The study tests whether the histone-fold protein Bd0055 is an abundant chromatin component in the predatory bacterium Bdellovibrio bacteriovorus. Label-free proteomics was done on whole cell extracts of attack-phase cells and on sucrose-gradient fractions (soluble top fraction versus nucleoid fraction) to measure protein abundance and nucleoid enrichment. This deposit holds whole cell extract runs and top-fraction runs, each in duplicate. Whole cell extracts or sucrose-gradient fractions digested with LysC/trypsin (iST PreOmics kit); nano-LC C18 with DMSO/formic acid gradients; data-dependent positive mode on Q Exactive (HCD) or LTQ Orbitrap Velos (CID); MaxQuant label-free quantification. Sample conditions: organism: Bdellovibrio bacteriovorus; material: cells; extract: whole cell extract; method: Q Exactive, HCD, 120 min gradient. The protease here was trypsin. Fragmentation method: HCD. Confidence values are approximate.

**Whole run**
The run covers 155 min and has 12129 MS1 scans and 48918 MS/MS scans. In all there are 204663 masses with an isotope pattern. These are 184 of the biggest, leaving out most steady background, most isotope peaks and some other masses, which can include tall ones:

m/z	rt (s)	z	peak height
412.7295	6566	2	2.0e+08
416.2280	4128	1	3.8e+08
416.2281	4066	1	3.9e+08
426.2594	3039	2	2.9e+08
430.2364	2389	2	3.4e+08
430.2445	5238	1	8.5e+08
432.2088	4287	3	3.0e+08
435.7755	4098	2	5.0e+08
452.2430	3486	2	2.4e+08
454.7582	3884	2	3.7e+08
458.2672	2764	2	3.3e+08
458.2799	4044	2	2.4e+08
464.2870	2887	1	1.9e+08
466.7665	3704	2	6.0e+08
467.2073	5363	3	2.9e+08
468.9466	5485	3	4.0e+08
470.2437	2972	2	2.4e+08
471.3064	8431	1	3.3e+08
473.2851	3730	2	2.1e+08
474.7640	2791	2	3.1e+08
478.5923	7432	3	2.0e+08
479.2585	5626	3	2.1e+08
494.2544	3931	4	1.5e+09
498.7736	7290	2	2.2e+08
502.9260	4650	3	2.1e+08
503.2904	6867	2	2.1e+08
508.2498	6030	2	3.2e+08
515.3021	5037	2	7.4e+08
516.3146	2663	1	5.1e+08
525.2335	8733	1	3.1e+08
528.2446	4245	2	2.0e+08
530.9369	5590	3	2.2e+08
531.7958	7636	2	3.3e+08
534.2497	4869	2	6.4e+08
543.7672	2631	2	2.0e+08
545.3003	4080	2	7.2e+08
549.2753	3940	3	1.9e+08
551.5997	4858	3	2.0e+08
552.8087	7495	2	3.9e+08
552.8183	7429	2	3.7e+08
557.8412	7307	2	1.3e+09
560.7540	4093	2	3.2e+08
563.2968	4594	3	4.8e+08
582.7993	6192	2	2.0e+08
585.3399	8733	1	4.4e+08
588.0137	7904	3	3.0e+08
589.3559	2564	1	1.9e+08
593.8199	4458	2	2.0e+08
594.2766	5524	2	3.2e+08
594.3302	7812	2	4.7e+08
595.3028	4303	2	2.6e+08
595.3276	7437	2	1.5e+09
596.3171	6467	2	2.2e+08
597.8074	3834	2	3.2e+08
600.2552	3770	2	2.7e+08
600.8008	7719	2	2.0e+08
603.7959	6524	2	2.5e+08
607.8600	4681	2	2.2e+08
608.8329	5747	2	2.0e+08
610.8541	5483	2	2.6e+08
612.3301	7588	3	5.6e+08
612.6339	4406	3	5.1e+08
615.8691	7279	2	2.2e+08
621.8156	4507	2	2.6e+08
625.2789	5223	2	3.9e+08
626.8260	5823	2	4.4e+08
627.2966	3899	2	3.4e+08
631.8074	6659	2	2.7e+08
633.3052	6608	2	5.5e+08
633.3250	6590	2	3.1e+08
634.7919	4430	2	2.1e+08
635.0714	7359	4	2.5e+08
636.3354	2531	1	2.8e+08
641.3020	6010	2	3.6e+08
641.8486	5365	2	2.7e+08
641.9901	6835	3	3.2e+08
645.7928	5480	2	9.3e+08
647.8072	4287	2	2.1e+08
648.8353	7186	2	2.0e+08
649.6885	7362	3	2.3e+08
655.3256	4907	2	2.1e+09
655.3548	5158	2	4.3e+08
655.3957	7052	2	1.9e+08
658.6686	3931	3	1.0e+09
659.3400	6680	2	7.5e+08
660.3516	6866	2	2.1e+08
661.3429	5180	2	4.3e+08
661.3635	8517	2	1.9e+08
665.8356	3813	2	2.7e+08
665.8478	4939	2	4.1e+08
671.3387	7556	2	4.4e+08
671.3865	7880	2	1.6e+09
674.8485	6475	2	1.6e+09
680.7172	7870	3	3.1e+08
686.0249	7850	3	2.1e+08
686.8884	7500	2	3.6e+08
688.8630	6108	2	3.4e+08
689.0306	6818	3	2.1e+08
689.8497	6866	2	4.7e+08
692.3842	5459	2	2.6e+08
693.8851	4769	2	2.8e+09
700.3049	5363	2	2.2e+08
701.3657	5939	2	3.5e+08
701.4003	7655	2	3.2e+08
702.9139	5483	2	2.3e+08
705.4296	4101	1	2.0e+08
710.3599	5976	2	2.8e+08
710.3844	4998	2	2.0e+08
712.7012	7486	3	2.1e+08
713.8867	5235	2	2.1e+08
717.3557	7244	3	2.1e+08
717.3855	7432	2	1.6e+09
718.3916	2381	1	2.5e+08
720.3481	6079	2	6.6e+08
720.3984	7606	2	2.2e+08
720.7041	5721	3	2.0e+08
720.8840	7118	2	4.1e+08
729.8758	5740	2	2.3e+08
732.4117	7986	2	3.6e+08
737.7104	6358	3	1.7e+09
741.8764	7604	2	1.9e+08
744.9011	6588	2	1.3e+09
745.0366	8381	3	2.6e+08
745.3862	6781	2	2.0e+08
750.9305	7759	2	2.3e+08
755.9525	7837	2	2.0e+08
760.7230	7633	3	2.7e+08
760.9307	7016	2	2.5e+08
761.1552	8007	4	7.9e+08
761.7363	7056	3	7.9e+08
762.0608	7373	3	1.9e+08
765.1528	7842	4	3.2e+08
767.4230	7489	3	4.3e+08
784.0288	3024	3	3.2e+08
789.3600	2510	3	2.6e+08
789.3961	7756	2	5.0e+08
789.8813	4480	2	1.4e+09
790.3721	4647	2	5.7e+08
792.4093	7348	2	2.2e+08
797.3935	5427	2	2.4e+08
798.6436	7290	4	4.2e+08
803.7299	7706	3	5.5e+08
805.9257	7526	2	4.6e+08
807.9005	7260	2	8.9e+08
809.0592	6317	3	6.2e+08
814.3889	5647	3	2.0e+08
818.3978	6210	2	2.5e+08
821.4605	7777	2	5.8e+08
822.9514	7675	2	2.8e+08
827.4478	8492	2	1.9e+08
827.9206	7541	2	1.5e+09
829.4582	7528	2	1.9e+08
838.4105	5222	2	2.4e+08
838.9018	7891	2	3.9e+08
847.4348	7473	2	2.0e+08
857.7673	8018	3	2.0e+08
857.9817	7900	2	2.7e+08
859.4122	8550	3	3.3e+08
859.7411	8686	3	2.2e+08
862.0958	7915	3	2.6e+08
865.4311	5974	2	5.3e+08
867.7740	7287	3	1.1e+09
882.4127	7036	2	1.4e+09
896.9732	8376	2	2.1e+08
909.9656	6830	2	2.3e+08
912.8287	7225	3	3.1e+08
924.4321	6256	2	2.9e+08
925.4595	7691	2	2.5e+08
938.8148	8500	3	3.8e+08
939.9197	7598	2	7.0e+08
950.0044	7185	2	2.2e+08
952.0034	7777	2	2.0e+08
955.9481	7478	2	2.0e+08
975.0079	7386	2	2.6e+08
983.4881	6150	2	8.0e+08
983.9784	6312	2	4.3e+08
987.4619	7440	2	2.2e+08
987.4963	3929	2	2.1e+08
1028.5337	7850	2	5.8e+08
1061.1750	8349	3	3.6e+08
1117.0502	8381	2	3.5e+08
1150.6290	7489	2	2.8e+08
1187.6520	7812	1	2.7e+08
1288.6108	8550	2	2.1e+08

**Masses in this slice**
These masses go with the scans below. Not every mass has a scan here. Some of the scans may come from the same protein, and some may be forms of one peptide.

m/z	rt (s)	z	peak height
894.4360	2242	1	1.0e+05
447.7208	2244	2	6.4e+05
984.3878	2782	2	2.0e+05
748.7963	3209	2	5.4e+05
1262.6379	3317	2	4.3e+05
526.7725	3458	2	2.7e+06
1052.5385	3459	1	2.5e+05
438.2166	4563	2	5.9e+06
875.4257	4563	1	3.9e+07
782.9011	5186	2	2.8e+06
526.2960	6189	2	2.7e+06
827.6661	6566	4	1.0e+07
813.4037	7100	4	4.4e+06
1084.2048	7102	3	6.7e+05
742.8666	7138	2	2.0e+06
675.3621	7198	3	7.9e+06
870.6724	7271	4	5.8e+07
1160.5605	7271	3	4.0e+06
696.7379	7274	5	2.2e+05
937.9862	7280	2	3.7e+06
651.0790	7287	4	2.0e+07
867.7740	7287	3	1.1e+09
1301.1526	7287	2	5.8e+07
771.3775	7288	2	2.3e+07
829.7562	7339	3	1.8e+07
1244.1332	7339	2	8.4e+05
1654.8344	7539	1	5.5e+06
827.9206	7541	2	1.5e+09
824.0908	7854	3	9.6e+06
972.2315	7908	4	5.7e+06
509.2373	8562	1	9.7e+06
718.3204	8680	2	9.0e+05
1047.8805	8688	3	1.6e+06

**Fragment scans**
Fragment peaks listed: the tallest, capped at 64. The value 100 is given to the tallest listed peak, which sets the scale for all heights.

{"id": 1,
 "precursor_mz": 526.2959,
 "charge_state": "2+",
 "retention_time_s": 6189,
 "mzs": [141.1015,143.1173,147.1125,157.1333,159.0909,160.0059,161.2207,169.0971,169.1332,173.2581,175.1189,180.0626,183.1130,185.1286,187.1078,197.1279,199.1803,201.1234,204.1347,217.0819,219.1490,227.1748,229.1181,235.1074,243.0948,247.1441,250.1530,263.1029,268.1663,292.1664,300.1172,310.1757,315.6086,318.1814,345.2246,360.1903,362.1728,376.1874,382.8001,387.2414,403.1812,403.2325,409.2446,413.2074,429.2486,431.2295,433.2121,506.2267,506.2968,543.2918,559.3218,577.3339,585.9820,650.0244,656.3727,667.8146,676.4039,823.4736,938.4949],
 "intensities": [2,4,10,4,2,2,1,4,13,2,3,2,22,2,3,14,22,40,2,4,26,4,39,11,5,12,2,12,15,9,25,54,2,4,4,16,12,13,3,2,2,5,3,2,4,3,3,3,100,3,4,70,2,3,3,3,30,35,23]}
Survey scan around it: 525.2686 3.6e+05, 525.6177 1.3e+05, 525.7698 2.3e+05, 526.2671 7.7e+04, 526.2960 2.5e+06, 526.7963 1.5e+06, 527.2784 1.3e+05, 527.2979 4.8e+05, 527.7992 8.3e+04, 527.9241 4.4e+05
Ions assigned:
* 141.1015 = AP-28 internal
* 147.1125 = y1
* 169.0971 = AP internal
* 169.1332 = PV-28 internal
* 197.1279 = PV internal
* 201.1234 = a2
* 219.1490 = FV-28 internal
* 229.1181 = b2
* 235.1074 = DF-28 internal
* 247.1441 = FV internal
* 263.1029 = DF internal
* 268.1663 = VAP internal
* 292.1664 = y2-18
* 310.1757 = y2
* 318.1814 = FVA internal
* 360.1903 = PVY internal
* 362.1728 = DFV internal
* 376.1874 = b3
* 409.2446 = y3
* 431.2295 = APVY internal
* 506.2968 = y4
* 577.3339 = y5
* 676.4039 = y6
* 823.4736 = y7
* 938.4949 = y8
Leading candidate: LDFVAPVYK (confidence 99%)
Source protein: Acyl-CoA thioester hydrolase (Bd1827, Q6MM21)

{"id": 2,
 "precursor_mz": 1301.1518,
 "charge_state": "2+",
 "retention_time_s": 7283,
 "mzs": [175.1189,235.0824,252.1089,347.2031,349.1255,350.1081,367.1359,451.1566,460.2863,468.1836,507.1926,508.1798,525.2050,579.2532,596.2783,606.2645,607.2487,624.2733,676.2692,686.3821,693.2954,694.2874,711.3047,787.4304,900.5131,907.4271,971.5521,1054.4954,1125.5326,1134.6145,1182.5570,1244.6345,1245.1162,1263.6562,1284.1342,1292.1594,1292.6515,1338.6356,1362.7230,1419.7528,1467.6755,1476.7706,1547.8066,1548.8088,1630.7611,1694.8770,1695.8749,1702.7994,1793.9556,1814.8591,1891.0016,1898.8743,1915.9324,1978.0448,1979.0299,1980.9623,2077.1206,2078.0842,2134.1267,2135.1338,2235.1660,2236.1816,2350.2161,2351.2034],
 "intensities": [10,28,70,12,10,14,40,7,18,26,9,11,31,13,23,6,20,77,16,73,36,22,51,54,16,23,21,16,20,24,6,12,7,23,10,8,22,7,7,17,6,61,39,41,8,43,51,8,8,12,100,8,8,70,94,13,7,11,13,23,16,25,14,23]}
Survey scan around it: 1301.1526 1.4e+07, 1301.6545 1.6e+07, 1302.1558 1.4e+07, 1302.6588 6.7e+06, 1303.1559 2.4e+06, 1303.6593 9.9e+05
Ions assigned:
* 175.1189 = y1
* 235.0824 = b2-17
* 252.1089 = b2
* 347.2031 = y3
* 349.1255 = b3-18
* 350.1081 = b3-17
* 367.1359 = b3
* 451.1566 = b4-17
* 460.2863 = y4
* 468.1836 = b4
* 507.1926 = b5-18
* 508.1798 = b5-17
* 525.2050 = b5
* 596.2783 = a6
* 606.2645 = b6-18
* 607.2487 = b6-17
* 624.2733 = b6
* 686.3821 = y6
* 693.2954 = b7-18
* 711.3047 = b7
* 787.4304 = y7
* 900.5131 = y8
* 907.4271 = b9
* 971.5521 = y9
* 1054.4954 = b10
* 1125.5326 = b11
* 1134.6145 = y10
* 1182.5570 = b12
* 1263.6562 = y11
* 1338.6356 = b14
* 1362.7230 = y12
* 1419.7528 = y13
* 1467.6755 = b15
* 1476.7706 = y14
* 1547.8066 = y15
* 1548.8088 = y15 13C
* 1630.7611 = b16
* 1694.8770 = y16
* 1695.8749 = y16 13C
* 1793.9556 = y17
* 1814.8591 = b18
* 1891.0016 = y18
* 1898.8743 = b19-17
* 1915.9324 = b19
* 1978.0448 = y19
* 2134.1267 = y21
* 2135.1338 = y21 13C
* 2235.1660 = y22
* 2236.1816 = y22 13C
Leading candidate: NHDTGVSPVFAGGVEYAITPEIATR (confidence 99%)
Source protein: Outer membrane protein A (ompA, P0A911, Escherichia coli)

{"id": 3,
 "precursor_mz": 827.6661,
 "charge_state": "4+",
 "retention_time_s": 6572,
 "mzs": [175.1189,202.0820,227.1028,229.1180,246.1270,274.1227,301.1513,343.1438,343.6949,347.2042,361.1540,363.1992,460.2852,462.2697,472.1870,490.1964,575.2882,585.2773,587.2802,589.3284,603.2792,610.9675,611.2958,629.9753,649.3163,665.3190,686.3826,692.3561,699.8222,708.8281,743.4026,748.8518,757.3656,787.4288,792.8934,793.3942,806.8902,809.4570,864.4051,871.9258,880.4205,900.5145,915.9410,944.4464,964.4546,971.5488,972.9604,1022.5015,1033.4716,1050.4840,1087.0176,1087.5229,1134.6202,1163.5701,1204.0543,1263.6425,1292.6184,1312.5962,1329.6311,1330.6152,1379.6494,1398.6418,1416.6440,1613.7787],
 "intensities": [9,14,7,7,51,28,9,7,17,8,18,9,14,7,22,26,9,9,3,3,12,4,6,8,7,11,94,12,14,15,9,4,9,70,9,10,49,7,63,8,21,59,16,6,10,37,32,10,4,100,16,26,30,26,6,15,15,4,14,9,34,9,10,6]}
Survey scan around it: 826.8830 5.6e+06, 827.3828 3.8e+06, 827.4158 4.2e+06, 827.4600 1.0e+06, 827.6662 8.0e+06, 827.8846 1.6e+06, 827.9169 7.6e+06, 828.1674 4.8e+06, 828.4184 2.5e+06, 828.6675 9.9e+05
Ions assigned:
* 175.1189 = y1
* 202.0820 = b2
* 301.1513 = b3
* 343.6949 = y6^2
* 347.2042 = y3
* 460.2852 = y4
* 589.3284 = y5
* 611.2958 = b17^3
* 649.3163 = b19^3
* 686.3826 = y6
* 748.8518 = b14-18^2
* 787.4288 = y7
* 871.9258 = b16-18^2
* 900.5145 = y8
* 964.4546 = b19-18^2
* 971.5488 = y9
* 1087.5229 = b21^2
* 1134.6202 = y10
* 1263.6425 = y11
* 1292.6184 = y25-17^2
* 1312.5962 = b12-18
* 1330.6152 = b12
* 1613.7787 = b15
Leading candidate: SNVYGK(cm)NHDTGVSPVFAGGVEYAITPEIATR (confidence 30%); else something unlisted (confidence 70%)
Source protein: Outer membrane protein A (ompA, P0A911, Escherichia coli), if the peptide is right

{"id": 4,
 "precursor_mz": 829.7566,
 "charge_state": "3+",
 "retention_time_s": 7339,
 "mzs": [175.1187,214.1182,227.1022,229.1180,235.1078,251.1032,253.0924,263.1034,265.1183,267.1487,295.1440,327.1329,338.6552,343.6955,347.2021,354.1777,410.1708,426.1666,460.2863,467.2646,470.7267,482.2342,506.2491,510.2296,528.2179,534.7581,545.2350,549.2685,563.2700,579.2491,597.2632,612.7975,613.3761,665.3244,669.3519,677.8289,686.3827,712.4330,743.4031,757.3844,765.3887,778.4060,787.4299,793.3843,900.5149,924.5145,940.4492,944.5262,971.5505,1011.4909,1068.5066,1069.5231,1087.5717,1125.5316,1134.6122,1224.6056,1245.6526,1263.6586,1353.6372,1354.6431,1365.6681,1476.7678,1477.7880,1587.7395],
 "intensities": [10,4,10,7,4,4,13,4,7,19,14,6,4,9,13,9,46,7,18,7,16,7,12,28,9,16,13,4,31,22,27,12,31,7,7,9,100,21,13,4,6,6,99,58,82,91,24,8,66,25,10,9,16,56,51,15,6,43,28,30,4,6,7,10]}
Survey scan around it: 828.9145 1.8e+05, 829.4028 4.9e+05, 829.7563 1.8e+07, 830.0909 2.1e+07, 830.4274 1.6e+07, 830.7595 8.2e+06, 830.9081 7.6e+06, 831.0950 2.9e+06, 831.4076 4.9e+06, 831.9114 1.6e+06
Relative to scan 2, the neutral mass is about 114.04 Da lighter. The peaks in common include that scan's y4, y6, y7, y8, y9, y10, y11 and y14. Shifted by that mass: that scan's b3 to 253.0924 (b2 here), b6 to 510.2296 (b5 here), b7 to 597.2632 (b6 here), b9 to 793.3843 (b8 here), b10 to 940.4492 (b9 here).
Ions assigned:
* 175.1187 = y1
* 214.1182 = GGV internal
* 227.1022 = PE internal
* 229.1180 = VE internal
* 235.1078 = YA internal
* 253.0924 = b2
* 338.6552 = b7-18^2
* 343.6955 = y6^2
* 347.2021 = y3
* 460.2863 = y4
* 470.7267 = b9^2
* 482.2342 = a5
* 506.2491 = b10^2
* 510.2296 = b5
* 534.7581 = b11^2
* 563.2700 = b12^2
* 579.2491 = b6-18
* 597.2632 = b6
* 612.7975 = b13^2
* 669.3519 = y6-17
* 686.3827 = y6
* 765.3887 = a8
* 787.4299 = y7
* 793.3843 = b8
* 900.5149 = y8
* 940.4492 = b9
* 971.5505 = y9
* 1011.4909 = b10
* 1068.5066 = b11
* 1125.5316 = b12
* 1134.6122 = y10
* 1224.6056 = b13
* 1245.6526 = y11-18
* 1263.6586 = y11
* 1353.6372 = b14
* 1354.6431 = b14 13C
* 1476.7678 = y14
* 1587.7395 = b16
Leading candidate: HDTGVSPVFAGGVEYAITPEIATR (confidence 99%)
Source protein: Outer membrane protein A (ompA, P0A911, Escherichia coli)

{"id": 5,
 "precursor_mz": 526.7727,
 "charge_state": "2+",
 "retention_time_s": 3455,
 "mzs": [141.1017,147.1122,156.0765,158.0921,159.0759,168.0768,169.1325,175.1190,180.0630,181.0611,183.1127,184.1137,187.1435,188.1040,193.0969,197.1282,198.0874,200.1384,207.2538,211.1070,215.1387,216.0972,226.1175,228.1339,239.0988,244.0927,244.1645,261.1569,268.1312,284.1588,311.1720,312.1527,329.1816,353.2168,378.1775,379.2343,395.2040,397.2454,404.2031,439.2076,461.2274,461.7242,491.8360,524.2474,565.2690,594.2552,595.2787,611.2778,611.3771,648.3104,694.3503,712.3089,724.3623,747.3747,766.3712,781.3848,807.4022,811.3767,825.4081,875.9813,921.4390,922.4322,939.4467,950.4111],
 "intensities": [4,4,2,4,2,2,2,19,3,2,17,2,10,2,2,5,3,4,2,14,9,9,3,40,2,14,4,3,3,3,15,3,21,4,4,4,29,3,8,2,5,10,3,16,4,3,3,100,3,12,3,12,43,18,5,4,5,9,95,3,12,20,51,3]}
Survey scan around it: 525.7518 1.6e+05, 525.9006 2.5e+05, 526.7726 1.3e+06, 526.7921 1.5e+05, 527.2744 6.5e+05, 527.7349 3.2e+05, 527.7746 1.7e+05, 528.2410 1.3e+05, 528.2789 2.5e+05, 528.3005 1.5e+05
Ions assigned:
* 158.0921 = y1-17
* 175.1190 = y1
* 187.1435 = TL-28 internal
* 188.1040 = NT-28 internal
* 197.1282 = TL-18 internal
* 198.0874 = NT-18 internal
* 200.1384 = a2
* 211.1070 = b2-17
* 215.1387 = TL internal
* 216.0972 = NT internal
* 228.1339 = b2
* 311.1720 = b3-18
* 312.1527 = b3-17
* 329.1816 = b3
* 378.1775 = y3-17
* 395.2040 = y3
* 404.2031 = y7-18^2
* 461.2274 = y8-18^2
* 524.2474 = y4
* 594.2552 = y5-17
* 611.2778 = y5
* 724.3623 = y6
* 807.4022 = y7-18
* 825.4081 = y7
* 921.4390 = y8-18
* 922.4322 = y8-17
* 939.4467 = y8
Leading candidate: INTLSEGYR (confidence 99%)
Source protein: Fibrinogen C-terminal domain-containing protein (Bd2579, Q6MK34)

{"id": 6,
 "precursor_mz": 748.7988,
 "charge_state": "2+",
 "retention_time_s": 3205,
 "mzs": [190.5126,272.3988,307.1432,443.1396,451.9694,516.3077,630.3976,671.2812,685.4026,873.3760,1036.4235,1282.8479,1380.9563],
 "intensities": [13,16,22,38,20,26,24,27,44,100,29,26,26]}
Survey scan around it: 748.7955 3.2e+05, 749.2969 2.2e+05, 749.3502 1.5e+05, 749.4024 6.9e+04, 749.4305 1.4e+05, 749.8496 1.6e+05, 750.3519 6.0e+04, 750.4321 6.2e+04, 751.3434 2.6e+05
Ions assigned:
* 307.1432 = y2
* 443.1396 = b4-18
* 671.2812 = y5
* 873.3760 = y7
* 1036.4235 = y8
Leading candidate: EDDTYTTYNSC(cam)K (confidence 90%)
Source protein: Fibrinogen C-terminal domain-containing protein (Bd2579, Q6MK34)

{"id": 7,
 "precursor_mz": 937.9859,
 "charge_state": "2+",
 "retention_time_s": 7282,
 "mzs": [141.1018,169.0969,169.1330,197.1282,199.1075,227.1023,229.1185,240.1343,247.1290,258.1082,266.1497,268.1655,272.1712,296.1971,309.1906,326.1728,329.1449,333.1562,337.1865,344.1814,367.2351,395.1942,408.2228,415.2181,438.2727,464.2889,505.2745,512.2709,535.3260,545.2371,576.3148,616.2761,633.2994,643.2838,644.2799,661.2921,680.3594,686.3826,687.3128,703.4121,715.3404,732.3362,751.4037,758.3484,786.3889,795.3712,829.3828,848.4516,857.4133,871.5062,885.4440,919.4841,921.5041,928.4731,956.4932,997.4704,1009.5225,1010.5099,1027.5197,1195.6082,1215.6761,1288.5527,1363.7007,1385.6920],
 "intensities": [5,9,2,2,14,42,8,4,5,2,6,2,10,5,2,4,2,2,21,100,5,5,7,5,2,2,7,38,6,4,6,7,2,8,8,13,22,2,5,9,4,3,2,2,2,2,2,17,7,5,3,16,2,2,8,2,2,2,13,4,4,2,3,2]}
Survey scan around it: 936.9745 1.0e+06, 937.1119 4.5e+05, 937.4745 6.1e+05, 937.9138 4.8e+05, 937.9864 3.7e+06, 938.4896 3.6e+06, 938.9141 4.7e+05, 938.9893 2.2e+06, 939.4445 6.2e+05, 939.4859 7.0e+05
Ions assigned:
* 141.1018 = AP-28 internal
* 169.0969 = AP internal
* 169.1330 = PV-28 internal
* 197.1282 = PV internal
* 199.1075 = PE-28 internal
* 227.1023 = PE internal
* 229.1185 = y2-18
* 240.1343 = AAP internal
* 247.1290 = y2
* 258.1082 = GEA internal
* 266.1497 = PAP internal
* 268.1655 = APV internal
* 296.1971 = PVV internal
* 326.1728 = y3-18
* 329.1449 = GEAA internal
* 333.1562 = b3
* 337.1865 = APAP internal
* 344.1814 = y3
* 367.2351 = APVV internal
* 395.1942 = PAPE internal
* 415.2181 = y4
* 464.2889 = PVVAP internal
* 505.2745 = PAPAPA internal
* 512.2709 = y5
* 535.3260 = PVVAPA internal
* 633.2994 = a7
* 643.2838 = b7-18
* 661.2921 = b7
* 680.3594 = y7
* 751.4037 = y8
* 758.3484 = b8
* 848.4516 = y9
* 857.4133 = b9
* 919.4841 = y10
* 1027.5197 = b11
* 1195.6082 = b13
* 1363.7007 = b15
Leading candidate: FGQGEAAPVVAPAPAPAPEV (confidence 99%)
Source protein: Outer membrane protein A (ompA, P0A911, Escherichia coli)

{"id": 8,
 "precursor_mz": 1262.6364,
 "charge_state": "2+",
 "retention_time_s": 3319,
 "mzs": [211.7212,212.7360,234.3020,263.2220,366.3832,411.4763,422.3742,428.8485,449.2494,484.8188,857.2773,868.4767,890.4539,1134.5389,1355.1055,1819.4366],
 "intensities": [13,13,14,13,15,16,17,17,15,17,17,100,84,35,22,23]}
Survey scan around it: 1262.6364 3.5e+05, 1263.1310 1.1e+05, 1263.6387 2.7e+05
Ions assigned: nothing assigned
Leading candidate: unidentified

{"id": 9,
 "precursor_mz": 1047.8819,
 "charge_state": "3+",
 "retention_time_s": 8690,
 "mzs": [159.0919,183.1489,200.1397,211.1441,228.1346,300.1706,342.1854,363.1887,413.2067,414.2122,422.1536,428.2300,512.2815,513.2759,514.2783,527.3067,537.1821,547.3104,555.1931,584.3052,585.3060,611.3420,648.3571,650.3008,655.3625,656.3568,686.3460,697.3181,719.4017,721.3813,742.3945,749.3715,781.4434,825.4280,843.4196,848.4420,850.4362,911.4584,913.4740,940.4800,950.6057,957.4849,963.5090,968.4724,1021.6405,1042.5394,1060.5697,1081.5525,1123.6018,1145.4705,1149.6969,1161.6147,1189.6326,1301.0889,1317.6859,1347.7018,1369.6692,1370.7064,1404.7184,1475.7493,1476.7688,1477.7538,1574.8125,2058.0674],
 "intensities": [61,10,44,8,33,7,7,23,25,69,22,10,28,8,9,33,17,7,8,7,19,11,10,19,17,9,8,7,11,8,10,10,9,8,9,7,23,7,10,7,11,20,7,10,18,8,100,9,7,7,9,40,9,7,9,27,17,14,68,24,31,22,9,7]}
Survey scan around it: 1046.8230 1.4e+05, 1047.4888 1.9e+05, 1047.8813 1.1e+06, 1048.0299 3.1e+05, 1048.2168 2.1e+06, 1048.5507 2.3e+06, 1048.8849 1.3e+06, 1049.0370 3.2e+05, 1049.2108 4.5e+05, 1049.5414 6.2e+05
Ions assigned:
* 159.0919 = immonium W
* 183.1489 = PL-28 internal
* 200.1397 = a2
* 211.1441 = PL internal
* 228.1346 = b2
* 300.1706 = IW internal
* 342.1854 = PIM internal
* 363.1887 = y3
* 413.2067 = PLSD internal
* 414.2122 = b3
* 428.2300 = WLQ internal
* 527.3067 = b4
* 547.3104 = y5
* 585.3060 = PIMATA internal
* 611.3420 = PLSDVV internal
* 648.3571 = y6
* 655.3625 = b5
* 719.4017 = y7
* 742.3945 = b6
* 825.4280 = b7-18
* 843.4196 = b7
* 850.4362 = y8
* 957.4849 = b8
* 963.5090 = y9
* 1042.5394 = y10-18
* 1060.5697 = y10
* 1161.6147 = y11
* 1347.7018 = y12
* 1369.6692 = b12
* 1404.7184 = y13
* 1475.7493 = y14
* 1574.8125 = y15
Leading candidate: NIWLQSTNPLSDVVVAGWTPIMATAITDK (confidence 99%)
Source protein: Fibrinogen C-terminal domain-containing protein (Bd2579, Q6MK34)

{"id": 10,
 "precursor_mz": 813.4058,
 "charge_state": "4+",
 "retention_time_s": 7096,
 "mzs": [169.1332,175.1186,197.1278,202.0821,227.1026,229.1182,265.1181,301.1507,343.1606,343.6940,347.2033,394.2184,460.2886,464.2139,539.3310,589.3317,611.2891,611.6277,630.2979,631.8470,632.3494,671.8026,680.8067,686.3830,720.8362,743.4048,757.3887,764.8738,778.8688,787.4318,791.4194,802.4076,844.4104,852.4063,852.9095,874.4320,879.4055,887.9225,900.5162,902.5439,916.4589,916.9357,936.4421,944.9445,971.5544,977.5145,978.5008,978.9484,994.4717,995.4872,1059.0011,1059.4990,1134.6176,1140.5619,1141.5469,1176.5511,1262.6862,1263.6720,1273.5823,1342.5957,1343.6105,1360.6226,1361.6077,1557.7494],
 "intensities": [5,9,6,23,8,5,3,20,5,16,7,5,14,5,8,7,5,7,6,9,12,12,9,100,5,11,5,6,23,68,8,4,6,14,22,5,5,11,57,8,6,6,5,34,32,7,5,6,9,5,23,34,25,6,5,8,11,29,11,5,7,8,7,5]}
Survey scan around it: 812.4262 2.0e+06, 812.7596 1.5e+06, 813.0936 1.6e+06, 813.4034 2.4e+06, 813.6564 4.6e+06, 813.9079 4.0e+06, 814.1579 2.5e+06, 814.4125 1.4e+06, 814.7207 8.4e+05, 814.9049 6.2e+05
Compared with scan 2, the neutral mass is about 649.31 Da heavier. The peaks in common include scan 2's y3, y4, y6, y7, y8, y9, y10 and y11. Moved by the same mass: that scan's b6 to 1273.5823 (b12 here), b7 to 1360.6226 (b13 here).
Ions assigned:
* 169.1332 = PV-28 internal
* 175.1186 = y1
* 197.1278 = PV internal
* 202.0821 = b2
* 227.1026 = PE internal
* 229.1182 = VE internal
* 301.1507 = b3
* 343.1606 = GGVE internal
* 343.6940 = y6^2
* 347.2033 = y3
* 394.2184 = y7^2
* 460.2886 = y4
* 464.2139 = b4
* 589.3317 = y5
* 611.2891 = b18^3
* 611.6277 = b18^3 13C
* 630.2979 = b19^3
* 671.8026 = b13-18^2
* 680.8067 = b13^2
* 686.3830 = y6
* 778.8688 = b15^2
* 787.4318 = y7
* 852.4063 = b16^2
* 852.9095 = b16^2 13C
* 879.4055 = b17-17^2
* 887.9225 = b17^2
* 900.5162 = y8
* 936.4421 = b19-17^2
* 944.9445 = b19^2
* 971.5544 = y9
* 994.4717 = b20^2
* 1059.0011 = b21^2
* 1059.4990 = b21^2 13C
* 1134.6176 = y10
* 1263.6720 = y11
* 1273.5823 = b12
* 1342.5957 = b13-18
* 1343.6105 = b13-18 13C
* 1360.6226 = b13
Leading candidate: SNVYGKN(deam)HDTGVSPVFAGGVEYAITPEIATR (confidence 90%)
Source protein: Outer membrane protein A (ompA, P0A911, Escherichia coli)

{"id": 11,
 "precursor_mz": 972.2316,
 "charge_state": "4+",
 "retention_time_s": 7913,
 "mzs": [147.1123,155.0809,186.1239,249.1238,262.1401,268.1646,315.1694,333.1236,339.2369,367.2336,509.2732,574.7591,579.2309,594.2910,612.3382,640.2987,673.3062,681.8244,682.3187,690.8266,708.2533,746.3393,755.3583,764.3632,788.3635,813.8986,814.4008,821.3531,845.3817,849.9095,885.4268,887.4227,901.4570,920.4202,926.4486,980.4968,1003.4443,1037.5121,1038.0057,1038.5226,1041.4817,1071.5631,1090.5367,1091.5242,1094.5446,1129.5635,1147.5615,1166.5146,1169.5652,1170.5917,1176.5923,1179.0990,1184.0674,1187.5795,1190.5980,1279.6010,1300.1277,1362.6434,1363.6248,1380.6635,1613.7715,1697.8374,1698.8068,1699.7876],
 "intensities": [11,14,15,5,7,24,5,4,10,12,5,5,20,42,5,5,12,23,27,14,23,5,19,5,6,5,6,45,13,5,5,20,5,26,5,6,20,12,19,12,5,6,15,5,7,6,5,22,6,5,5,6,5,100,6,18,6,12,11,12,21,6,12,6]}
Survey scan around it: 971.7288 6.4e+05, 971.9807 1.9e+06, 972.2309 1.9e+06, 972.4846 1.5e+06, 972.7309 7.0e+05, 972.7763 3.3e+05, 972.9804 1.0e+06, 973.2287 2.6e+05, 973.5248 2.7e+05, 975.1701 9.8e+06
Ions assigned:
* 147.1123 = y1
* 155.0809 = PG internal
* 186.1239 = GK internal
* 249.1238 = TF internal
* 262.1401 = y2
* 268.1646 = PGL internal
* 333.1236 = GSMG internal
* 367.2336 = VPGL internal
* 574.7591 = b11-18^2
* 579.2309 = y5
* 594.2910 = y11^2
* 640.2987 = b12^2
* 673.3062 = b6
* 681.8244 = b13-18^2
* 690.8266 = b13^2
* 755.3583 = b14-18^2
* 764.3632 = b14^2
* 813.8986 = b15^2
* 814.4008 = b15^2 13C
* 821.3531 = y7
* 845.3817 = b8
* 920.4202 = y8
* 1003.4443 = b10
* 1037.5121 = y20^2
* 1038.0057 = y20^2 13C
* 1090.5367 = y10
* 1129.5635 = y22^2
* 1166.5146 = b11
* 1169.5652 = y11-18
* 1170.5917 = y23-17^2
* 1179.0990 = y23^2
* 1187.5795 = y11
* 1279.6010 = b12
* 1362.6434 = b13-18
* 1380.6635 = b13
* 1613.7715 = y15
* 1697.8374 = b16
Leading candidate: TGETFHTASAYLTFVALGSMGKPTEVPGLVLESDDDK selected as M+2 (confidence 99%)
Source protein: Acyl-CoA thioester hydrolase (Bd1827, Q6MM21)

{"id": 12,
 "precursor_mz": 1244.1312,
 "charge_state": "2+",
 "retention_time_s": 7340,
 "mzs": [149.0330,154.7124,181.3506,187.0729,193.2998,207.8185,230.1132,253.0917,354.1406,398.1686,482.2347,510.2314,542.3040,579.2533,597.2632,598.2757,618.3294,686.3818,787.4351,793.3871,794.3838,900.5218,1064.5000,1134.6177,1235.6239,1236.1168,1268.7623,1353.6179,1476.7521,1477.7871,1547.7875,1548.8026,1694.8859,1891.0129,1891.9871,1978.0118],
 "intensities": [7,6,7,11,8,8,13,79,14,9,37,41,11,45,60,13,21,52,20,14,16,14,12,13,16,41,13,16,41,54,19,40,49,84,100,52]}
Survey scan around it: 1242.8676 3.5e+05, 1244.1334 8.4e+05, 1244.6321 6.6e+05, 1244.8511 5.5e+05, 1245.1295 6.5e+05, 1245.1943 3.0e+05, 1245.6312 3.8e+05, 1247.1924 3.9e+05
Same neutral mass as scan 4, in a different charge state and at about the same time. Shared peaks include scan 4's b6, b8, b14, y6, y7, y8, y10 and y14.
Ions assigned:
* 253.0917 = b2
* 354.1406 = b3
* 482.2347 = a5
* 510.2314 = b5
* 579.2533 = b6-18
* 597.2632 = b6
* 686.3818 = y6
* 787.4351 = y7
* 793.3871 = b8
* 794.3838 = b16^2
* 900.5218 = y8
* 1134.6177 = y10
* 1235.6239 = precursor-17^2
* 1236.1168 = precursor-17^2 13C
* 1353.6179 = b14
* 1476.7521 = y14
* 1547.7875 = y15
* 1694.8859 = y16
* 1891.0129 = y18
* 1978.0118 = y19
Leading candidate: HDTGVSPVFAGGVEYAITPEIATR (confidence 90%)
Source protein: Outer membrane protein A (ompA, P0A911, Escherichia coli)

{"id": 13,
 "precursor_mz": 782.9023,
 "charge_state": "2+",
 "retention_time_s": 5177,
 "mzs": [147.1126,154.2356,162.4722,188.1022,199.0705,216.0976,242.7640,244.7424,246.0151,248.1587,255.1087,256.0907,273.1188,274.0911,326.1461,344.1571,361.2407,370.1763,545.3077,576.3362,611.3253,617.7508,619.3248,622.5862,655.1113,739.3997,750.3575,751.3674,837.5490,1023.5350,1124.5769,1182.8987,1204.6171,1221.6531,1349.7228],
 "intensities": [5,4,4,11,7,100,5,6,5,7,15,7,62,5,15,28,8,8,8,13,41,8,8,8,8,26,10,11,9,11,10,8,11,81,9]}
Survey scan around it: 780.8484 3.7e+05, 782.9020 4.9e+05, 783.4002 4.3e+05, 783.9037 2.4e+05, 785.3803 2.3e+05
Ions assigned:
* 147.1126 = y1
* 188.1022 = a2
* 199.0705 = b2-17
* 216.0976 = b2
* 248.1587 = y2
* 255.1087 = b3-18
* 256.0907 = b3-17
* 273.1188 = b3
* 326.1461 = b4-18
* 344.1571 = b4
* 361.2407 = y3
* 576.3362 = y5
* 611.3253 = y11^2
* 739.3997 = y6
* 1023.5350 = y9
* 1124.5769 = y10
* 1204.6171 = y11-17
* 1221.6531 = y11
* 1349.7228 = y13
Leading candidate: NTGAPTGNLYSQLTK (confidence 99%)
Source protein: Fibrinogen C-terminal domain-containing protein (Bd2579, Q6MK34)

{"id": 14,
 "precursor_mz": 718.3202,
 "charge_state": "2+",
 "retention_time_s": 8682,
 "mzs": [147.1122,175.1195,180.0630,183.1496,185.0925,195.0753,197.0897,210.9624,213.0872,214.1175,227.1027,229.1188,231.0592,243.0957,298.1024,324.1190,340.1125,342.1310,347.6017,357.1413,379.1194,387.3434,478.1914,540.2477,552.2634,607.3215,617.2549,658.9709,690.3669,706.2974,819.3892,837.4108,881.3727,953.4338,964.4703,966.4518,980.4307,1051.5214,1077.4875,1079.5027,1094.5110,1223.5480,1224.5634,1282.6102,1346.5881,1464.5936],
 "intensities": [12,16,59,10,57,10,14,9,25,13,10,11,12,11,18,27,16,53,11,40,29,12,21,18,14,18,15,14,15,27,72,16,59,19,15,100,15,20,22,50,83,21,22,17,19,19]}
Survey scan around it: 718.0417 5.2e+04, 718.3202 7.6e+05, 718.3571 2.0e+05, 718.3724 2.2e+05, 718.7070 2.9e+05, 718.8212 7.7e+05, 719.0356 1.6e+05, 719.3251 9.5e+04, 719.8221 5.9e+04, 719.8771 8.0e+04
Ions assigned: nothing assigned
Leading candidate: no reliable match

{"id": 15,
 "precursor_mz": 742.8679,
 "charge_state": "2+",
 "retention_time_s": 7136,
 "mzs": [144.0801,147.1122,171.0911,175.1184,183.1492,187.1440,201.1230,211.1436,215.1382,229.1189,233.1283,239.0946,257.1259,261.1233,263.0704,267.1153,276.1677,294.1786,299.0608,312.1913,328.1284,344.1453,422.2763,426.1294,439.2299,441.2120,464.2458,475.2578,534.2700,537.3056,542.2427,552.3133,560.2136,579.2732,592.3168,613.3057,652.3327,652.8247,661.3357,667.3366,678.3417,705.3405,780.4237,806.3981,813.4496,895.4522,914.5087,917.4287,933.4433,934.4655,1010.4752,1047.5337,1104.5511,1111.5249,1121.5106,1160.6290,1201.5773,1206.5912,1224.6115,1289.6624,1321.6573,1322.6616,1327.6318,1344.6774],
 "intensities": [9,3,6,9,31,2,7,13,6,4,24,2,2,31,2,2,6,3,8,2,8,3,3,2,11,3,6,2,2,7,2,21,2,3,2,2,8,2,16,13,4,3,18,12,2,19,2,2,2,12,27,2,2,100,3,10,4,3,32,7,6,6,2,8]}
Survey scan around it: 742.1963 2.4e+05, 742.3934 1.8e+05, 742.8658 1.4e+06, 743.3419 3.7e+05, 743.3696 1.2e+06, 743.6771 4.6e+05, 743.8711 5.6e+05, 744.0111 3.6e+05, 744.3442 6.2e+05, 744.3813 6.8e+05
Ions assigned:
* 175.1184 = y1
* 183.1492 = PI-28 internal
* 187.1440 = IT-28 internal
* 201.1230 = DL-28 internal
* 211.1436 = PI internal
* 215.1382 = IT internal
* 229.1189 = DL internal
* 233.1283 = a2
* 261.1233 = b2
* 276.1677 = y2
* 294.1786 = PIT-18 internal
* 312.1913 = PIT internal
* 344.1453 = DDL internal
* 439.2299 = y3
* 475.2578 = b4
* 542.2427 = PITDD internal
* 552.3133 = y4
* 652.3327 = y11-18^2
* 652.8247 = y11-17^2
* 661.3357 = y11^2
* 667.3366 = y5
* 780.4237 = y6
* 895.4522 = y7
* 1010.4752 = y8
* 1111.5249 = y9
* 1206.5912 = y10-18
* 1224.6115 = y10
* 1321.6573 = y11
* 1322.6616 = y11 13C
Leading candidate: YPITDDLDIYTR (confidence 99%)
Source protein: Outer membrane protein A (ompA, P0A911, Escherichia coli)

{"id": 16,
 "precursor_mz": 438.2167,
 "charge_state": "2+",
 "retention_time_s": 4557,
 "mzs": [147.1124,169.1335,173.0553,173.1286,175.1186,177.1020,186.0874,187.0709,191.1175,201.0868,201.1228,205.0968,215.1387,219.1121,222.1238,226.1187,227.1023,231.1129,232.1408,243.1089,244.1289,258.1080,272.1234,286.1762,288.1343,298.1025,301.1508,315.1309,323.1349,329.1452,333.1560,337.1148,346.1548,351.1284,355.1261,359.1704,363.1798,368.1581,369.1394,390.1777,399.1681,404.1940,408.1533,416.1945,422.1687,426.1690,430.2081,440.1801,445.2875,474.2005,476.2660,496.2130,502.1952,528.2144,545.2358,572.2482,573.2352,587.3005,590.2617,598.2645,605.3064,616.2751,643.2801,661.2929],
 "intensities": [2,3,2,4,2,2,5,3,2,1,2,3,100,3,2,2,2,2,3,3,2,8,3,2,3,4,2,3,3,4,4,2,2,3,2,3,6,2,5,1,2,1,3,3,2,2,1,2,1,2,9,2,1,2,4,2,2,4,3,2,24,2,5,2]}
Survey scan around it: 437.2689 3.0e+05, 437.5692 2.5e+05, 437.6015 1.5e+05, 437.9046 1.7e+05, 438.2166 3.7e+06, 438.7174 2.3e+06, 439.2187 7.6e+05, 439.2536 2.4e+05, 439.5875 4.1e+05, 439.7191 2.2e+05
Ions assigned:
* 177.1020 = a2
* 186.0874 = GQ internal
* 187.0709 = GE internal
* 201.0868 = EA internal
* 205.0968 = b2
* 215.1387 = y2
* 243.1089 = GQG internal
* 258.1080 = GEA internal
* 272.1234 = EAA internal
* 286.1762 = y3
* 315.1309 = QGE internal
* 329.1452 = GEAA internal
* 333.1560 = b3
* 390.1777 = b4
* 502.1952 = b5-17
* 572.2482 = b6-18
* 573.2352 = b6-17
* 590.2617 = b6
* 643.2801 = b7-18
* 661.2929 = b7
Leading candidate: FGQGEAAPV (confidence 95%)
Source protein: Outer membrane protein A (ompA, P0A911, Escherichia coli)

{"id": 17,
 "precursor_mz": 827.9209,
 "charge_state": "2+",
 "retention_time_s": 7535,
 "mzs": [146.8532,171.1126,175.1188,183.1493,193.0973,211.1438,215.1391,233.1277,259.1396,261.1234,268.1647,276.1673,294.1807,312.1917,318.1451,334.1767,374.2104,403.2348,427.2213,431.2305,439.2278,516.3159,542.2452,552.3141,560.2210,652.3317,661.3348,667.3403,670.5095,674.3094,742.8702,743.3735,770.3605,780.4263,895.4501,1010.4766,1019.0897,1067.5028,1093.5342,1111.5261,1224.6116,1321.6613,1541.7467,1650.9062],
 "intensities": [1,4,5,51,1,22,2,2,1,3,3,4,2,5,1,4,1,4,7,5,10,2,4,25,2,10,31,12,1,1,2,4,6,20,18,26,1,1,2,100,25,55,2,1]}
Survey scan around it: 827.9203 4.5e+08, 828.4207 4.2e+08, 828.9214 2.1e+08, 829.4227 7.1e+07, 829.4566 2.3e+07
Compared with scan 15, the neutral mass is about 170.11 Da heavier. Recurring here: scan 15's y5, y6, y7, y8, y9, y10, y11 and y11^2. Shifted by that mass: that scan's b2 to 431.2305 (b4 here).
Ions assigned:
* 171.1126 = b2
* 175.1188 = y1
* 183.1493 = PI-28 internal
* 211.1438 = PI internal
* 215.1391 = IT internal
* 233.1277 = YP-28 internal
* 259.1396 = y2-17
* 261.1234 = YP internal
* 276.1673 = y2
* 294.1807 = PIT-18 internal
* 312.1917 = PIT internal
* 318.1451 = GYP internal
* 334.1767 = b3
* 374.2104 = YPI internal
* 403.2348 = a4
* 427.2213 = PITD internal
* 431.2305 = b4
* 439.2278 = y3
* 542.2452 = PITDD internal
* 552.3141 = y4
* 652.3317 = y11-18^2
* 661.3348 = y11^2
* 667.3403 = y5
* 742.8702 = y12^2
* 780.4263 = y6
* 895.4501 = y7
* 1010.4766 = y8
* 1111.5261 = y9
* 1224.6116 = y10
* 1321.6613 = y11
* 1541.7467 = y13
Leading candidate: LGYPITDDLDIYTR (confidence 99%)
Source protein: Outer membrane protein A (ompA, P0A911, Escherichia coli)

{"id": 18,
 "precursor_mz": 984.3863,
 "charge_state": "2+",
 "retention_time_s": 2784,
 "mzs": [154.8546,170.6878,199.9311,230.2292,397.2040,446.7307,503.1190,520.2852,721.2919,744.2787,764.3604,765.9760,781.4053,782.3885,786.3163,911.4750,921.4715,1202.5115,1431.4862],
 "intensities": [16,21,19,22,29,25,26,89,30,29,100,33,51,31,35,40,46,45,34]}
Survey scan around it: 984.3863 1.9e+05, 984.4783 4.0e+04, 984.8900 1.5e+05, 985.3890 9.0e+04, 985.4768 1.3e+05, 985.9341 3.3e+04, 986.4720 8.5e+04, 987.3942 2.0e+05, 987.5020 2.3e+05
Ions assigned: nothing assigned
Leading candidate: no peptide assigned

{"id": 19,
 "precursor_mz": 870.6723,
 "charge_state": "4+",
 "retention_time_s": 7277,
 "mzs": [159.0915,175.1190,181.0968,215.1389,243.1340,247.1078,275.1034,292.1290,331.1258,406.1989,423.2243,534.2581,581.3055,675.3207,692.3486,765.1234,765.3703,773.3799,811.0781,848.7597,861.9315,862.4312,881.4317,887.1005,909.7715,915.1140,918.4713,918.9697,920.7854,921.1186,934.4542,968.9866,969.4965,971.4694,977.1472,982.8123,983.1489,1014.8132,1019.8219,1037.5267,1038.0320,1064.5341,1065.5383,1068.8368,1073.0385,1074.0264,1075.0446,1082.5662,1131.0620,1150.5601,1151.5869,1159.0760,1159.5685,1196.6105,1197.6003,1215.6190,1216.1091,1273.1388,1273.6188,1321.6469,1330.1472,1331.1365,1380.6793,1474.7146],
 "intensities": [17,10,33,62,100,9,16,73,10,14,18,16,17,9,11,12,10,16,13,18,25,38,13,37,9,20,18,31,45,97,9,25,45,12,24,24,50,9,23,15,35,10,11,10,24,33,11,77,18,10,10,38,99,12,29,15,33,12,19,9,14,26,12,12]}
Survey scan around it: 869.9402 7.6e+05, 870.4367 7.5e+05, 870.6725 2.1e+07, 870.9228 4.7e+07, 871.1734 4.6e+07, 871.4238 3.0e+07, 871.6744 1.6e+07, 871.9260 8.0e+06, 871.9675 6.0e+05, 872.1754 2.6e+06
Ions assigned:
* 159.0915 = immonium W
* 175.1190 = y1
* 215.1389 = a2
* 243.1340 = b2
* 292.1290 = YQ internal
* 406.1989 = b3
* 534.2581 = b4
* 581.3055 = y5
* 692.3486 = y19^3
* 773.3799 = y22^3
* 811.0781 = y23^3
* 862.4312 = y16^2
* 887.1005 = y25^3
* 918.9697 = y17^2
* 920.7854 = y26^3
* 921.1186 = y26^3 13C
* 969.4965 = y18^2
* 982.8123 = y27^3
* 983.1489 = y27^3 13C
* 1038.0320 = y19^2
* 1064.5341 = y20-18^2
* 1065.5383 = y10-17
* 1082.5662 = y10
* 1131.0620 = y21^2
* 1150.5601 = y22-18^2
* 1159.5685 = y22^2
* 1197.6003 = y11
* 1216.1091 = y23^2
* 1273.1388 = y24^2
* 1321.6469 = y25-17^2
* 1330.1472 = y25^2
* 1380.6793 = y26^2
Leading candidate: LEYQWTNNIGDAHTIGTRPDN(deam)GMLSLGVSYR (confidence 95%)
Source protein: Outer membrane protein A (ompA, P0A911, Escherichia coli)

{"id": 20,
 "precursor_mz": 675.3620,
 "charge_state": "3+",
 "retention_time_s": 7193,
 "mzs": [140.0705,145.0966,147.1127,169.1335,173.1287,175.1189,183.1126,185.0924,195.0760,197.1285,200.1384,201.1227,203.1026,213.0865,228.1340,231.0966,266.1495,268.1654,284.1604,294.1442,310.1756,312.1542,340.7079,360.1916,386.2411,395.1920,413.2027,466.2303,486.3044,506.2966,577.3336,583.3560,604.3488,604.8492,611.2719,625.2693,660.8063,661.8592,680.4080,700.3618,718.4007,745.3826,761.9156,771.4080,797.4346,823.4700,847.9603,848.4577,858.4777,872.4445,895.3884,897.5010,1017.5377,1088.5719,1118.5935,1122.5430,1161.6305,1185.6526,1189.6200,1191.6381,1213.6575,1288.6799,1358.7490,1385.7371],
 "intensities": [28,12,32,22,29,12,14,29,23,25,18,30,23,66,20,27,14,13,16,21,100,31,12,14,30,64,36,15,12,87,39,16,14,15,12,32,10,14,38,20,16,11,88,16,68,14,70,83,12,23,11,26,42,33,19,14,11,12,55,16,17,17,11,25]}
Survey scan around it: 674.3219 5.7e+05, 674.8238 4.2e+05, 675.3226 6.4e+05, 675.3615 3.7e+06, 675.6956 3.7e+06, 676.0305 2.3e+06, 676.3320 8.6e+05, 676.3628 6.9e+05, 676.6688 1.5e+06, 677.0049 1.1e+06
Compared with scan 1, this peptide measures about 972.49 Da heavier. Recurring here: that scan's y1, y2, y4, y5 and y7.
Ions assigned:
* 147.1127 = y1
* 169.1335 = PV-28 internal
* 173.1287 = TV-28 internal
* 183.1126 = TV-18 internal
* 197.1285 = PV internal
* 201.1227 = TV internal
* 203.1026 = a2
* 213.0865 = b2-18
* 231.0966 = b2
* 268.1654 = VAP internal
* 310.1756 = y2
* 312.1542 = b3-18
* 360.1916 = PVY internal
* 413.2027 = b4-18
* 506.2966 = y4
* 577.3336 = y5
* 604.3488 = y10^2
* 604.8492 = y10^2 13C
* 661.8592 = y11^2
* 718.4007 = y12^2
* 761.9156 = y13^2
* 797.4346 = y14^2
* 823.4700 = y7
* 847.9603 = y15^2
* 848.4577 = y15^2 13C
* 897.5010 = y16^2
Leading candidate: ETVTASIDRLDFVAPVYK (confidence 99%)
Source protein: Acyl-CoA thioester hydrolase (Bd1827, Q6MM21)

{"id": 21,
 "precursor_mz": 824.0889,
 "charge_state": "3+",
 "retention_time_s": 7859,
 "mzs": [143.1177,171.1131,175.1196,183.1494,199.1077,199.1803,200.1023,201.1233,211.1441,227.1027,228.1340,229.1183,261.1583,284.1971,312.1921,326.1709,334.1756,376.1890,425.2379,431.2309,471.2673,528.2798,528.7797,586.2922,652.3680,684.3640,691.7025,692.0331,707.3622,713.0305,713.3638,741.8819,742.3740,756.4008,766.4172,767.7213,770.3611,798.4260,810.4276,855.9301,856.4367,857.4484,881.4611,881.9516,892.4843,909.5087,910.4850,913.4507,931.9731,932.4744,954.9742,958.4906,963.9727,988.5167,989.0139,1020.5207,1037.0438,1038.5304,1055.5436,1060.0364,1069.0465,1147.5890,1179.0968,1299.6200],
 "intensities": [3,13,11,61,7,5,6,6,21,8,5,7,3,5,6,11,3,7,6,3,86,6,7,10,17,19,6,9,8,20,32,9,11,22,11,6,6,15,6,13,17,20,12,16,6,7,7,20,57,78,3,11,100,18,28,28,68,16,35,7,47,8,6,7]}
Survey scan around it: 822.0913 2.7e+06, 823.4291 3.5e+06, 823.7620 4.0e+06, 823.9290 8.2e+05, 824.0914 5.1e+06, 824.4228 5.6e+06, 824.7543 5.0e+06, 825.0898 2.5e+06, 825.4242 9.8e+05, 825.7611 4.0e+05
Compared with scan 17, the neutral mass is about 815.42 Da heavier. Recurring here: that scan's b2, b3, b4 and y1. Shifted by that mass, divided by the ion's charge: scan 17's y11^2 to 1069.0465 (y18^2 here).
Ions assigned:
* 143.1177 = a2
* 171.1131 = b2
* 175.1196 = y1
* 228.1340 = LGG internal
* 312.1921 = PIT internal
* 334.1756 = b3
* 431.2309 = b4
* 652.3680 = y11-64^2
* 684.3640 = y11^2
* 713.0305 = y18^3
* 713.3638 = y18^3 13C
* 741.8819 = y12^2
* 742.3740 = b7-18
* 798.4260 = y13^2
* 855.9301 = y14^2
* 856.4367 = y14^2 13C
* 913.4507 = y15^2
* 931.9731 = y16-64^2
* 932.4744 = b17^2
* 954.9742 = y16-18^2
* 963.9727 = y16^2
* 988.5167 = b9
* 1020.5207 = y17^2
* 1037.0438 = y18-64^2
* 1055.5436 = b19^2
* 1060.0364 = y18-18^2
* 1069.0465 = y18^2
* 1179.0968 = y20^2
Leading candidate: LGYPITDDLDIYTRLGGM(ox)VWR (confidence 99%)
Source protein: Outer membrane protein A (ompA, P0A911, Escherichia coli)

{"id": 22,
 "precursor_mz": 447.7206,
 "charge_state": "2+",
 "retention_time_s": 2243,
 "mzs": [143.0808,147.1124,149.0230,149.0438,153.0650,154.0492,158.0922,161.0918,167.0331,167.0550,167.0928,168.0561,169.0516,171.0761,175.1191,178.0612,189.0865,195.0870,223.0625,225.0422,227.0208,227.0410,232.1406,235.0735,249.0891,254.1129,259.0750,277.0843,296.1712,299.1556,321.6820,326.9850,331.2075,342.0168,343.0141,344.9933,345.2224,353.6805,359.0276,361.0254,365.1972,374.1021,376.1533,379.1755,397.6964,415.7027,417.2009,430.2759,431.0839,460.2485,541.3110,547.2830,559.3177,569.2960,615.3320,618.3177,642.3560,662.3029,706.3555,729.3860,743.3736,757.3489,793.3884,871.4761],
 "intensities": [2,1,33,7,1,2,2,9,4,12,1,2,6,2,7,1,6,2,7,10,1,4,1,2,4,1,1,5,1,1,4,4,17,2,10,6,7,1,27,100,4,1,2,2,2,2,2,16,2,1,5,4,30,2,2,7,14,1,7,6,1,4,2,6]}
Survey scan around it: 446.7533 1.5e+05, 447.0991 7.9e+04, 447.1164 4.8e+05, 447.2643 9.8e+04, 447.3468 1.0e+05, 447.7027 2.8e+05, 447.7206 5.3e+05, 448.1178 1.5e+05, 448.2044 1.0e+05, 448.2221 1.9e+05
Ions assigned:
* 158.0922 = y1-17
* 161.0918 = a2
* 171.0761 = b2-18
* 175.1191 = y1
* 189.0865 = b2
* 321.6820 = y6-64^2
* 331.2075 = y3
* 353.6805 = y6^2
* 376.1533 = M(ox)EV internal
* 430.2759 = y4
* 541.3110 = y5-18
* 559.3177 = y5
* 642.3560 = y6-64
* 706.3555 = y6
* 729.3860 = y7-64
* 793.3884 = y7
Leading candidate: TSM(ox)EVGVR (confidence 99%)
Source protein: Acyl-CoA thioester hydrolase (Bd1827, Q6MM21)
Probably co-isolated: M(ox)EASDLGR (2+), giving y2 232.1406, b2 277.0843, y3 345.2224, y4 460.2485, y5 547.2830, y6 618.3177

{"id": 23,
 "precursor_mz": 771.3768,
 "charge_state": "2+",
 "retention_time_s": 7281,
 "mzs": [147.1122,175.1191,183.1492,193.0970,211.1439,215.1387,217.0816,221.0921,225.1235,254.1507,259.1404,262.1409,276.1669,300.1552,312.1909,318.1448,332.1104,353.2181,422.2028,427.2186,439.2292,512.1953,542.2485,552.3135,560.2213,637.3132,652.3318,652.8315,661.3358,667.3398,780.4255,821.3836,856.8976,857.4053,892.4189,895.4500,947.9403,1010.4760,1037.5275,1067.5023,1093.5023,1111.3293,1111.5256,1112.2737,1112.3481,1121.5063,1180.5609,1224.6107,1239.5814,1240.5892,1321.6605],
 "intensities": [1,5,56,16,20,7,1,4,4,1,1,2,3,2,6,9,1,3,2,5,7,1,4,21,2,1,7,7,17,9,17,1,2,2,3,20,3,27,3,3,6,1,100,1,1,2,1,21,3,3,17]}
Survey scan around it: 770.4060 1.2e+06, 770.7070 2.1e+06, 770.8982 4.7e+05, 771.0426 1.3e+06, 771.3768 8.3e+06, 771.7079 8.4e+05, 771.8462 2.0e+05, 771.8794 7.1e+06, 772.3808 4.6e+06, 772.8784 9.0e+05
Relative to scan 15, the neutral mass is about 57.02 Da heavier. Shared peaks include that scan's y5, y6, y7, y8, y9, y10, y11 and y11^2. Moved by the same mass: scan 15's b2 to 318.1448 (b3 here).
Ions assigned:
* 175.1191 = y1
* 183.1492 = PI-28 internal
* 193.0970 = a2
* 211.1439 = PI internal
* 215.1387 = IT internal
* 217.0816 = TD internal
* 221.0921 = b2
* 259.1404 = y2-17
* 276.1669 = y2
* 312.1909 = PIT internal
* 318.1448 = b3
* 332.1104 = TDD internal
* 422.2028 = y3-17
* 427.2186 = PITD internal
* 439.2292 = y3
* 542.2485 = PITDD internal
* 552.3135 = y4
* 652.3318 = y11-18^2
* 652.8315 = y11-18^2 13C
* 661.3358 = y11^2
* 667.3398 = y5
* 780.4255 = y6
* 857.4053 = b8-18
* 895.4500 = y7
* 1010.4760 = y8
* 1111.5256 = y9
* 1224.6107 = y10
* 1321.6605 = y11
Leading candidate: GYPITDDLDIYTR (confidence 99%)
Source protein: Outer membrane protein A (ompA, P0A911, Escherichia coli)

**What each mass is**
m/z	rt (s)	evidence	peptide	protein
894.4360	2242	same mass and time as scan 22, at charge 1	TSM(ox)EVGVR	Acyl-CoA thioester hydrolase (Q6MM21)
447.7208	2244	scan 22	TSM(ox)EVGVR	Acyl-CoA thioester hydrolase (Q6MM21)
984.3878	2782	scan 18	no label	-
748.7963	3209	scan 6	EDDTYTTYNSC(cam)K	Fibrinogen C-terminal domain-containing protein (Q6MK34)
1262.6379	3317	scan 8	no label	-
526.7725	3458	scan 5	INTLSEGYR	Fibrinogen C-terminal domain-containing protein (Q6MK34)
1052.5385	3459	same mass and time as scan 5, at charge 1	INTLSEGYR	Fibrinogen C-terminal domain-containing protein (Q6MK34)
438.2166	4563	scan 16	FGQGEAAPV	ompA
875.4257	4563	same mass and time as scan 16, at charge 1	FGQGEAAPV	ompA
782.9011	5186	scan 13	NTGAPTGNLYSQLTK	Fibrinogen C-terminal domain-containing protein (Q6MK34)
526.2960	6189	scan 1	LDFVAPVYK	Acyl-CoA thioester hydrolase (Q6MM21)
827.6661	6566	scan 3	SNVYGK(cm)NHDTGVSPVFAGGVEYAITPEIATR (only a guess)	ompA, if the peptide is right
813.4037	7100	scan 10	SNVYGKN(deam)HDTGVSPVFAGGVEYAITPEIATR	ompA
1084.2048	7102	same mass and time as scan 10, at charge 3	SNVYGKN(deam)HDTGVSPVFAGGVEYAITPEIATR	ompA
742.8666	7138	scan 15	YPITDDLDIYTR	ompA
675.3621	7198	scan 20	ETVTASIDRLDFVAPVYK	Acyl-CoA thioester hydrolase (Q6MM21)
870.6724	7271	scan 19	LEYQWTNNIGDAHTIGTRPDN(deam)GMLSLGVSYR	ompA
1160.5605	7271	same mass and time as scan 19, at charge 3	LEYQWTNNIGDAHTIGTRPDN(deam)GMLSLGVSYR	ompA
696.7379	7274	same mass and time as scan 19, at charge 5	LEYQWTNNIGDAHTIGTRPDN(deam)GMLSLGVSYR	ompA
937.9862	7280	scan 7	FGQGEAAPVVAPAPAPAPEV	ompA
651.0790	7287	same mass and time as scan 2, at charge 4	NHDTGVSPVFAGGVEYAITPEIATR	ompA
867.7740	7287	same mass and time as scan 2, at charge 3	NHDTGVSPVFAGGVEYAITPEIATR	ompA
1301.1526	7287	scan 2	NHDTGVSPVFAGGVEYAITPEIATR	ompA
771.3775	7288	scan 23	GYPITDDLDIYTR	ompA
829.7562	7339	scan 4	HDTGVSPVFAGGVEYAITPEIATR	ompA
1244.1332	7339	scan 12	HDTGVSPVFAGGVEYAITPEIATR	ompA
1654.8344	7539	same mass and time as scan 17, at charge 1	LGYPITDDLDIYTR	ompA
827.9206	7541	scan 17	LGYPITDDLDIYTR	ompA
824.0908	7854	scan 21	LGYPITDDLDIYTRLGGM(ox)VWR	ompA
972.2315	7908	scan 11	TGETFHTASAYLTFVALGSMGKPTEVPGLVLESDDDK selected as M+2	Acyl-CoA thioester hydrolase (Q6MM21)
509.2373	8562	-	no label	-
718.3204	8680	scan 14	no label	-
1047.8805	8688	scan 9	NIWLQSTNPLSDVVVAGWTPIMATAITDK	Fibrinogen C-terminal domain-containing protein (Q6MK34)

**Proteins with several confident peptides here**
- Scans 1, 11, 20 and 22: 4 peptides of Acyl-CoA thioester hydrolase (Bd1827, Q6MM21). These scans cover residues 69-86, 102-109 and 117-153 of its 172 residues.
- Scans 2, 4, 7, 10, 12, 15, 16, 17, 19, 21 and 23: 10 peptides of Outer membrane protein A (ompA, P0A911, Escherichia coli). These scans cover residues 104-124 and 129-210 of its 346 residues. Scan 3 may belong here too.
- Scans 5, 6, 9 and 13: 4 peptides of Fibrinogen C-terminal domain-containing protein (Bd2579, Q6MK34). These scans cover residues 18-26, 154-168, 191-219 and 287-298 of its 488 residues.